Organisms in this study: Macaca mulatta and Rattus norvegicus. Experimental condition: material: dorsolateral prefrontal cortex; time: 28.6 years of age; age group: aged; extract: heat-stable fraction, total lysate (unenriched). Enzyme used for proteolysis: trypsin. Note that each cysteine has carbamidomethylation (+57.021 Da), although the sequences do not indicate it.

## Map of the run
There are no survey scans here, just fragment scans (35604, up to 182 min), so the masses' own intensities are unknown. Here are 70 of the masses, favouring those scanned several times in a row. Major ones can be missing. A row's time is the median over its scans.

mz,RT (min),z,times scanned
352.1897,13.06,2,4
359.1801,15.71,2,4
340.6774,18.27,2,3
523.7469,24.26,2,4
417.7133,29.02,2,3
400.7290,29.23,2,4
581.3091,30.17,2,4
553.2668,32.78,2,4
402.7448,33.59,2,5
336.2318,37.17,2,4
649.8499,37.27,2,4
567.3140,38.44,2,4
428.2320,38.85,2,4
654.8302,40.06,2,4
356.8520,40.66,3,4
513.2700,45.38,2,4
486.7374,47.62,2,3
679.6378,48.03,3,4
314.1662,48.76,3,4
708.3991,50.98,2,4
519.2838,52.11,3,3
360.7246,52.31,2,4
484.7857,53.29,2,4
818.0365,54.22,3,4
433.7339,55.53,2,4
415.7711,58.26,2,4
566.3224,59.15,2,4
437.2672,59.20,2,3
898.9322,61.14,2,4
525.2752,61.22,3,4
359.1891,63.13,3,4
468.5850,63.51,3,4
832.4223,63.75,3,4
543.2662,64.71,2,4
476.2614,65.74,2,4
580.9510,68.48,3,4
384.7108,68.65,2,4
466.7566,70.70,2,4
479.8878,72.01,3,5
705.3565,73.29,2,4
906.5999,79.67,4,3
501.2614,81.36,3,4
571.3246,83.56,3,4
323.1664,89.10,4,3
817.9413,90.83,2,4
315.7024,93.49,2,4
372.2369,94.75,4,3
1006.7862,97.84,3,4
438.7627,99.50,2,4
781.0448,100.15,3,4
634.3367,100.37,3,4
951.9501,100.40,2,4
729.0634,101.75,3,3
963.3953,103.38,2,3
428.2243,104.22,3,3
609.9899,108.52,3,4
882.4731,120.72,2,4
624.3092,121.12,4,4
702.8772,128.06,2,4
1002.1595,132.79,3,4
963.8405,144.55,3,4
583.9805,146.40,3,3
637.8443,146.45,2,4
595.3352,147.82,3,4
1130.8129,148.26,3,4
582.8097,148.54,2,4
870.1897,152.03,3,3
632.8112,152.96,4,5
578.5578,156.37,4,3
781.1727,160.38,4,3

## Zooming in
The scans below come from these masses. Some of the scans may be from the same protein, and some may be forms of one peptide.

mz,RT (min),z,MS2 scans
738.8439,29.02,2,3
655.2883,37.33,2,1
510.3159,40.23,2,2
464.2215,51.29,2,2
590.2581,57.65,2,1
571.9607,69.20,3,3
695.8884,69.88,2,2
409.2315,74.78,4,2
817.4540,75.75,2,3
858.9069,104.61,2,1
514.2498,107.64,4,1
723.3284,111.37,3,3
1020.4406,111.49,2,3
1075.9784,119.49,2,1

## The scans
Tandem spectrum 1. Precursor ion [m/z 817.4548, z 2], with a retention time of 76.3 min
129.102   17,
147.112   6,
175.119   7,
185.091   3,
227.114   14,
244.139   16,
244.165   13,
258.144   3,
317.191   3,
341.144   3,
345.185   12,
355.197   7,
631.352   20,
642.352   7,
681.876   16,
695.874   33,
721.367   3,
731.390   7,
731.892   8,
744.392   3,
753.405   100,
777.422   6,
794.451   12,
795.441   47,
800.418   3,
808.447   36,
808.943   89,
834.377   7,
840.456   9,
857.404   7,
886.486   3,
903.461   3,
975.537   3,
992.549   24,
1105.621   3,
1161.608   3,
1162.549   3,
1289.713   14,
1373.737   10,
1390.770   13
Assignments: 129.10: y1-H2O+, 147.11: y1+, 185.09: internal-PS, 227.11: b2-NH3+, 244.14: b2+, 244.17: y2+, 317.19: a3+, 345.19: b3+, 355.20: y3-H2O+, 631.35: b12++, 642.35: b6+, 695.87: b13++, 744.39: b14++, 777.42: y7-NH3+, 794.45: y7+, 808.45: p-H2O++, 808.94: p-NH3++, 840.46: b8+, 975.54: y9-NH3+, 992.55: y9+, 1289.71: y12+
Leading candidate: SRTPSLPTPPAREPK
Probability correct: 0.99

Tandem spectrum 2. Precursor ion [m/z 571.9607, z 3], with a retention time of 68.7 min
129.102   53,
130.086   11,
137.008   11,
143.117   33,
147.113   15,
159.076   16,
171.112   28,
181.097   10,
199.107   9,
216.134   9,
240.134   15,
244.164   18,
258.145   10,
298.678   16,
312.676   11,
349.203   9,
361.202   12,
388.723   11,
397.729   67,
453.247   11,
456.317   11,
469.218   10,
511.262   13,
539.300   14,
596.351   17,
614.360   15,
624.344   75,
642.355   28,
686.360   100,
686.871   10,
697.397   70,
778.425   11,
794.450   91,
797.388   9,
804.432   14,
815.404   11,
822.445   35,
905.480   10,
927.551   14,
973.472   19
Against scan 1, the neutral mass is about 79.97 Da heavier. The peaks in common include that scan's y1+, y2+ and y7+.
Assignments: 129.10: y1-H2O+, 130.09: y1-NH3+, 147.11: y1+, 171.11: internal-TP-CO, 181.10: internal-TP-H2O, 199.11: internal-TP, 244.16: y2+, 312.68: b6-H3PO4++, 349.20: y6++, 361.20: b7-H3PO4++, 388.72: y7-H2O++, 397.73: y7++, 511.26: b5-H3PO4+, 539.30: p-H3PO4+++, 624.34: b6-H3PO4+, 686.87: b13-H3PO4++, 697.40: y6+, 794.45: y7+, 822.45: b8-H3PO4+
Leading candidate: S[Phospho]RTPSLPTPPAREPK
Probability correct: 0.55
Other possibilities: SRTPS[Phospho]LPTPPAREPK, probability 0.20; SRTPSLPT[Phospho]PPAREPK, probability 0.10; SRT[Phospho]PSLPTPPAREPK, probability 0.10
The peaks do not settle the modification site.

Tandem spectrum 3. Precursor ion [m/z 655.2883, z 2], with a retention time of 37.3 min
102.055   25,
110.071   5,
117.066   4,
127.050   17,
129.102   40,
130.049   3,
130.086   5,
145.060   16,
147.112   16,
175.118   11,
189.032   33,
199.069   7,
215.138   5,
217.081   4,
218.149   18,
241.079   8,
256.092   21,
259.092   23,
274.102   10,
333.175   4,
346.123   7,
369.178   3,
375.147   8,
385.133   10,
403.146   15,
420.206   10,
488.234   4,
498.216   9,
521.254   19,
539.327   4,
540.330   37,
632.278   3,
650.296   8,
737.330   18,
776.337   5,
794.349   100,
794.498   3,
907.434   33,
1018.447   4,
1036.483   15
Assignments: 102.06: Imm-E, 117.07: a2+, 127.05: b2-H2O+, 129.10: y1-H2O+, 130.09: y1-NH3+, 145.06: b2+, 147.11: y1+, 199.07: internal-SE-H2O, 217.08: internal-SE, 218.15: y2+, 241.08: internal-EE-H2O, 256.09: b3-H2O+, 259.09: internal-EE, 274.10: b3+, 333.18: y3+, 346.12: internal-SEE, 375.15: a4+, 385.13: b4-H2O+, 403.15: b4+, 420.21: y4+, 498.22: b5-H2O+, 521.25: y5+, 650.30: y6+, 737.33: y7+, 776.34: y8-H2O+, 794.35: y8+, 907.43: y9+, 1036.48: y10+
Leading candidate: GSEELGSETSDAK
Probability correct: 0.99

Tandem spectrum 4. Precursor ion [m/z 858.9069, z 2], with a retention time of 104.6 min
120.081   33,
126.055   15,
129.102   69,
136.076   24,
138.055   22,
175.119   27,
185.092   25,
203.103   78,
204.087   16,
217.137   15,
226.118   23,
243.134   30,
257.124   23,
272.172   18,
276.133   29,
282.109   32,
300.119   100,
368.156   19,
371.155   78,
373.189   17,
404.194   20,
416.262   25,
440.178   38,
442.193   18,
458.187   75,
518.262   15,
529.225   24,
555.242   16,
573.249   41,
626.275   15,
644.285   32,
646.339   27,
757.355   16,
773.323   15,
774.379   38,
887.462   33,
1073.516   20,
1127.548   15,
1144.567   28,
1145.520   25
Assignments: 120.08: Imm-F, 185.09: y2-H2O+, 203.10: y2+, 243.13: b2+, 257.12: internal-QQ, 276.13: internal-FQ, 282.11: internal-PSD-H2O, 300.12: internal-PSD, 371.16: y4-H2O+, 404.19: internal-FQQ, 458.19: y5-H2O+, 518.26: b4+, 555.24: y6-H2O+, 573.25: y6+, 626.28: y7-H2O+, 644.29: y7+, 757.36: b6-NH3+, 773.32: y8+, 774.38: b6+, 887.46: b7+, 1073.52: b9+, 1127.55: b10-NH3+, 1144.57: b10+
Leading candidate: LEFQQQLGEAPSDASP
Probability correct: 0.99

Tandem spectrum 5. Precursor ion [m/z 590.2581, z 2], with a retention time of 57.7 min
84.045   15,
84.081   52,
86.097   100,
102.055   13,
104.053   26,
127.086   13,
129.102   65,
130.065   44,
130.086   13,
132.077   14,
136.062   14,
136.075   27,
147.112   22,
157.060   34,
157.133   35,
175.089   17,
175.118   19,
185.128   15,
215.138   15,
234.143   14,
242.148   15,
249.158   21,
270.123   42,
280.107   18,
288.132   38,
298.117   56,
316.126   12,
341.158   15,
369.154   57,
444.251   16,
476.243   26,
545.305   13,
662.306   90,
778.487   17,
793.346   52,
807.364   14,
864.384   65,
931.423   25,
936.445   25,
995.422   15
Assignments: 84.05: Imm-E-H2O, 84.08: Imm-K-NH3, 102.06: a1+, 104.05: Imm-M, 129.10: y1-H2O+, 130.09: y1-NH3+, 147.11: y1+, 234.14: y2+, 288.13: a2+, 298.12: b2-H2O+, 316.13: b2+, 369.15: b3-H2O+, 476.24: y4+, 662.31: y6+, 793.35: y7+, 864.38: y8+
Leading candidate: EWAMADNQSK
Probability correct: 0.99
Further peaks fit a co-eluting peptide: ALGM[Oxidation]DMTTAPR (2+), giving 175.12: y1+, 185.13: b2+, 242.15: b3+, 444.25: y4+, 545.31: y5+, 995.42: y9+

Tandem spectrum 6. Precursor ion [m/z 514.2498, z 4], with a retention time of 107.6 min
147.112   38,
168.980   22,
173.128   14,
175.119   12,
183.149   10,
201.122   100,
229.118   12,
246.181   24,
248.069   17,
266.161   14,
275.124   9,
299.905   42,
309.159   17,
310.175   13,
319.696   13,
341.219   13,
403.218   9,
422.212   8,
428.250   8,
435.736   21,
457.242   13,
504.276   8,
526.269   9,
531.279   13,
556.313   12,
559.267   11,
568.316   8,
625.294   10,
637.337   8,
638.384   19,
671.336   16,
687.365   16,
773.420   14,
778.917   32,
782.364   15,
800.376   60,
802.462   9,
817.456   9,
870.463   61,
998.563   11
Assignments: 147.11: y1+, 246.18: y2+, 403.22: internal-HHK, 422.21: internal-GNIH, 435.74: y9++, 568.32: y11++, 773.42: y8+, 778.92: y15++, 870.46: y9+, 998.56: y10+
Leading candidate: CGS[Phospho]LGNIHHKPGGGQVEVK
Probability correct: 0.90

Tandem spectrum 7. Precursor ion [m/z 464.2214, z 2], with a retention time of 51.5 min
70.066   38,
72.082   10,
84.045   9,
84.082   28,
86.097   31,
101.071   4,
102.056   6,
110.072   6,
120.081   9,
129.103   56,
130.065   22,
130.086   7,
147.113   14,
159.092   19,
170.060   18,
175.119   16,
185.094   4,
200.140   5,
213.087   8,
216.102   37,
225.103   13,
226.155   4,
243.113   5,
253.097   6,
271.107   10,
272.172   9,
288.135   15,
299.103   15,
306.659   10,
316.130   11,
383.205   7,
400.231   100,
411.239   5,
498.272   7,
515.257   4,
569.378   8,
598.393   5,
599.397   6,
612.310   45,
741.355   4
Assignments: 70.07: Imm-P, 84.05: Imm-E-H2O, 101.07: Imm-Q, 102.06: Imm-E, 159.09: Imm-W, 175.12: y1+, 185.09: internal-PD-CO, 213.09: internal-PD, 288.14: a2+, 306.66: y5++, 316.13: b2+, 383.21: y3-NH3+, 400.23: y3+, 515.26: y4+, 612.31: y5+, 741.36: y6+
Leading candidate: WEPDPQR
Probability correct: 0.99

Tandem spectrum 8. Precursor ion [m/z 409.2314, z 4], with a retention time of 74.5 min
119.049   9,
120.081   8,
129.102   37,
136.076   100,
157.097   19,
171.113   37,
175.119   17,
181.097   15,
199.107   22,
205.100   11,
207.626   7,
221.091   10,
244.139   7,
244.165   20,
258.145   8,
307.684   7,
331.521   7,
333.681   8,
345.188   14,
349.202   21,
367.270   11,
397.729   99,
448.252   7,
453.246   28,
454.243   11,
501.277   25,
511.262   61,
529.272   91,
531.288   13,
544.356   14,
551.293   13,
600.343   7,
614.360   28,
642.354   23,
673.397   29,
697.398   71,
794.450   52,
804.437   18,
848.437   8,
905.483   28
The same neutral mass as scan 1, at another charge, but 2 min earlier. The peaks in common include that scan's b2+, b3+, b6+, y2+ and y7+.
Assignments: 129.10: y1-H2O+, 171.11: internal-TP-CO, 181.10: internal-TP-H2O, 199.11: internal-TP, 244.14: b2+, 244.17: y2+, 331.52: y9+++, 345.19: b3+, 349.20: y6++, 397.73: y7++, 448.25: y8++, 454.24: internal-PARE, 501.28: a5+, 511.26: b5-H2O+, 529.27: b5+, 551.29: internal-PPARE, 600.34: y5+, 614.36: a6+, 642.35: b6+, 697.40: y6+, 794.45: y7+
Leading candidate: SRTPSLPTPPAREPK
Probability correct: 0.99
Further peaks fit a co-eluting peptide: YGVTMEQIKR (3+), giving 175.12: y1+, 221.09: b2+, 544.36: y4+, 673.40: y5+, 804.44: y6+, 905.48: y7+

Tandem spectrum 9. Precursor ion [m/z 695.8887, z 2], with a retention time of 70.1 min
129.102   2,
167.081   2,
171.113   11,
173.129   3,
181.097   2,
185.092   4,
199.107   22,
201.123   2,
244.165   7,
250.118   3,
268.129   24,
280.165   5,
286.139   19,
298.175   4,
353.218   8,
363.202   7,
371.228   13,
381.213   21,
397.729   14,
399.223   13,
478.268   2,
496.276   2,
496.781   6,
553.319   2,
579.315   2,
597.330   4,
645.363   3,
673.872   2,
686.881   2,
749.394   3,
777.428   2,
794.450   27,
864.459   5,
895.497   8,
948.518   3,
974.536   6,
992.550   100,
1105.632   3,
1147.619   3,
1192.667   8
Against scan 1, this peptide measures about 243.13 Da lighter. Recurring here: that scan's y2+, y7+ and y9+. Moved by the same mass: scan 1's b6+ to 399.22 (b4+ here).
Assignments: 129.10: y1-H2O+, 167.08: internal-PS-H2O, 171.11: a2+, 173.13: internal-SL-CO, 181.10: b2-H2O+, 185.09: internal-PS, 199.11: b2+, 201.12: internal-SL, 244.17: y2+, 268.13: b3-H2O+, 280.17: internal-PSL-H2O, 286.14: b3+, 298.18: internal-PSL, 371.23: a4+, 381.21: b4-H2O+, 397.73: y7++, 399.22: b4+, 478.27: b5-H2O+, 496.28: b5+, 496.78: y9++, 553.32: y10++, 579.32: b6-H2O+, 645.36: y12++, 686.88: p-H2O++, 777.43: y7-NH3+, 794.45: y7+, 895.50: y8+, 974.54: y9-H2O+, 992.55: y9+, 1105.63: y10+, 1192.67: y11+
Leading candidate: TPSLPTPPAREPK
Probability correct: 0.99

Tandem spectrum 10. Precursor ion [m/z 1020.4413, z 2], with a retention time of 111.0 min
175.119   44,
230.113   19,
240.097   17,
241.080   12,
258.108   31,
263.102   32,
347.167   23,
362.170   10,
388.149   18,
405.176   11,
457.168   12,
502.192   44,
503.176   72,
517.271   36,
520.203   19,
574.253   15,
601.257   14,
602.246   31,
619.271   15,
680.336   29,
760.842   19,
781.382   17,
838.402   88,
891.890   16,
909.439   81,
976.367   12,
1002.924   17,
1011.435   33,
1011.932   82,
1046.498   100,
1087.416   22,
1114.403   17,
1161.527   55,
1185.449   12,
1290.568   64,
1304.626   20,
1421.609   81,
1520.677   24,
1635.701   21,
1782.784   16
Assignments: 175.12: y1+, 230.11: a2+, 240.10: b2-H2O+, 241.08: b2-NH3+, 258.11: b2+, 263.10: internal-FD, 347.17: y3+, 362.17: internal-FDV, 388.15: b3-NH3+, 405.18: b3+, 502.19: b4-H2O+, 503.18: b4-NH3+, 517.27: y5+, 520.20: b4+, 601.26: b5-H2O+, 602.25: b5-NH3+, 619.27: b5+, 680.34: y6+, 760.84: y14++, 781.38: y7+, 838.40: y8+, 891.89: y16++, 909.44: y9+, 976.37: b8-H2O+, 1011.44: p-H2O++, 1011.93: p-NH3++, 1046.50: y10+, 1114.40: b9-NH3+, 1161.53: y11+, 1185.45: b10-NH3+, 1290.57: y12+, 1421.61: y13+, 1520.68: y14+, 1635.70: y15+, 1782.78: y16+
Leading candidate: QEFDVMEDHAGTYGLGDR
Probability correct: 0.99

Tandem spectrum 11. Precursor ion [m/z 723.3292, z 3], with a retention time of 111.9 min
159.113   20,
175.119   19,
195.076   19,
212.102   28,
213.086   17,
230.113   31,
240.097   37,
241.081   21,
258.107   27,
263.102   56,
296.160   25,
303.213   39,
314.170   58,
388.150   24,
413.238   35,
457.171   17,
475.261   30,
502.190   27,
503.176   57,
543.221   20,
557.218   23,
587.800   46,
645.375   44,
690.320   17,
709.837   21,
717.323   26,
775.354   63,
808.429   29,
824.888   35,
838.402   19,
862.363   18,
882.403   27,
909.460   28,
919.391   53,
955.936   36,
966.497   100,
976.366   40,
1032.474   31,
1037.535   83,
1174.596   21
Relative to scan 10, the neutral mass is about 128.10 Da heavier. The peaks in common include that scan's b2+. Shifted by that mass: scan 10's y1+ to 303.21 (y2+ here), y3+ to 475.26 (y4+ here), y6+ to 808.43 (y7+ here), y8+ to 966.50 (y9+ here), y9+ to 1037.54 (y10+ here).
Assignments: 230.11: a2+, 240.10: b2-H2O+, 241.08: b2-NH3+, 258.11: b2+, 263.10: internal-FD, 303.21: y2+, 388.15: b3-NH3+, 475.26: y4+, 502.19: b4-H2O+, 503.18: b4-NH3+, 557.22: b9-H2O++, 587.80: y11++, 709.84: y13++, 717.32: p-H2O+++, 775.35: y14++, 808.43: y7+, 824.89: y15++, 882.40: y16++, 955.94: y17++, 966.50: y9+, 976.37: b8-H2O+, 1037.54: y10+, 1174.60: y11+
Leading candidate: QEFDVMEDHAGTYGLGDRK
Probability correct: 0.99

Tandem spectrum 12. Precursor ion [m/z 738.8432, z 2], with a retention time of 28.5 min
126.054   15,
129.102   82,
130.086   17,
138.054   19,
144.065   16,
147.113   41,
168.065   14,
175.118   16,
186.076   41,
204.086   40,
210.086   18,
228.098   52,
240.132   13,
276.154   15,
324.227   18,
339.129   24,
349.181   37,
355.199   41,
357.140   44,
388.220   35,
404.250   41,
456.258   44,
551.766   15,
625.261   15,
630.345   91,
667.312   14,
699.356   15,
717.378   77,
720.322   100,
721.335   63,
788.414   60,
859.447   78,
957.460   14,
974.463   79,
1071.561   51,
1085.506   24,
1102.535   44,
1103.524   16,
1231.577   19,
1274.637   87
Assignments: 129.10: y1-H2O+, 130.09: y1-NH3+, 147.11: y1+, 228.10: b3-H2O+, 276.15: y2+, 355.20: internal-PEK, 357.14: b4-H2O+, 404.25: y3+, 551.77: y10++, 630.35: y5+, 699.36: y6-H2O+, 717.38: y6+, 788.41: y7+, 859.45: y8+, 957.46: y9-NH3+, 1085.51: y10-NH3+, 1102.54: y10+, 1231.58: y11+
Leading candidate: GSTEQDAASPEKEK
Probability correct: 0.99

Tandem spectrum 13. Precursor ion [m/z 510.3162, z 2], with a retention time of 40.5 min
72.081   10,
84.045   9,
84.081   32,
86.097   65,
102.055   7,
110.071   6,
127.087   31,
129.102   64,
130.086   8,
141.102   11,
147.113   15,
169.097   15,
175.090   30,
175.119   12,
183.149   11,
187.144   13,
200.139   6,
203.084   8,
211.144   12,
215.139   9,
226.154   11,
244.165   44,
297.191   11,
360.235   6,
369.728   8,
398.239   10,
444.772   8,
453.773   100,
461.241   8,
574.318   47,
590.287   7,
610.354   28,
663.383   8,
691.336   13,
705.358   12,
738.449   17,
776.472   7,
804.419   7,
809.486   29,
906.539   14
Assignments: 84.08: Imm-K-NH3, 86.10: Imm-L/I, 129.10: y1-H2O+, 130.09: y1-NH3+, 141.10: internal-PA-CO, 147.11: y1+, 169.10: internal-PA, 183.15: a2+, 200.14: internal-AK, 211.14: b2+, 226.15: y2-H2O+, 244.17: y2+, 297.19: y3-H2O+, 369.73: y7++, 398.24: internal-PAKT, 444.77: y9-H2O++, 453.77: y9++, 610.35: y6+, 738.45: y7+, 776.47: b8+, 809.49: y8+, 906.54: y9+
Leading candidate: IPAKTPPAPK
Probability correct: 0.99

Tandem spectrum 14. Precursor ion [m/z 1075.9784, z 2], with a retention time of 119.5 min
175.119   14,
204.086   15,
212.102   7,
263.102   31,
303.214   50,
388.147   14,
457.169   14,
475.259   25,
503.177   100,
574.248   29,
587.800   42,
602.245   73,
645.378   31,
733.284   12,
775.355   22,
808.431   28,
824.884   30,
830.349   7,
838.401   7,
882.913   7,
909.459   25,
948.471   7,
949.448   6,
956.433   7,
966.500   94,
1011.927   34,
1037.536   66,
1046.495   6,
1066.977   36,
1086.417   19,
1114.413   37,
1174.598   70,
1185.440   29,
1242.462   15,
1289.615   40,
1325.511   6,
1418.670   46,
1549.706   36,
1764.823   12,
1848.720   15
Relative to scan 11, the neutral mass is about 17.02 Da lighter. Recurring here: that scan's y4+, y7+, y9+, y10+, y11+, y11++, y14++ and y15++.
Assignments: 263.10: internal-FD, 303.21: y2+, 388.15: b3+, 475.26: y4+, 503.18: b4+, 574.25: a5+, 587.80: y11++, 602.25: b5+, 733.28: b6+, 775.36: y14++, 808.43: y7+, 824.88: y15++, 966.50: y9+, 1037.54: y10+, 1066.98: p-H2O++, 1086.42: a9+, 1114.41: b9+, 1174.60: y11+, 1185.44: b10+, 1242.46: b11+, 1289.62: y12+, 1325.51: b12-H2O+, 1418.67: y13+, 1549.71: y14+, 1848.72: b17+
Leading candidate: [Gln->pyro-Glu]-QEFDVMEDHAGTYGLGDRK
Probability correct: 0.99

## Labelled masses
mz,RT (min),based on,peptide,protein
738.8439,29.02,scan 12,GSTEQDAASPEKEK,APLP1
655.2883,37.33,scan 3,GSEELGSETSDAK,MAPT
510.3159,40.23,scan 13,IPAKTPPAPK,MAPT
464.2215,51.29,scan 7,WEPDPQR,APLP1
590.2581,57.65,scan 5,EWAMADNQSK,APLP1
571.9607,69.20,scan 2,S[Phospho]RTPSLPTPPAREPK (site uncertain),MAPT
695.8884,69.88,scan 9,TPSLPTPPAREPK,MAPT
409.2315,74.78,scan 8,SRTPSLPTPPAREPK,MAPT
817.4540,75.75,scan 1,SRTPSLPTPPAREPK,MAPT
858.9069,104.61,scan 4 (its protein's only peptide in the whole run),LEFQQQLGEAPSDASP,BBLN (rests on one peptide)
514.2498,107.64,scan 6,CGS[Phospho]LGNIHHKPGGGQVEVK,MAPT
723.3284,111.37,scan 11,QEFDVMEDHAGTYGLGDRK,MAPT
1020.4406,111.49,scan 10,QEFDVMEDHAGTYGLGDR,MAPT
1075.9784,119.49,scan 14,[Gln->pyro-Glu]-QEFDVMEDHAGTYGLGDRK,MAPT

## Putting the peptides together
- Scans 1, 2, 3, 6, 8, 9, 10, 11, 13 and 14: 7 peptides of Microtubule-associated protein tau (MAPT, P57786). These scans cover residues 6-24, 55-67, 171-180, 228-242 and 340-358 of its 459 residues.
- Scans 5, 7 and 12: 3 peptides of Amyloid beta precursor like protein 1 (APLP1, I2CTB2). These scans cover residues 74-80, 333-342 and 528-541 of its 652 residues.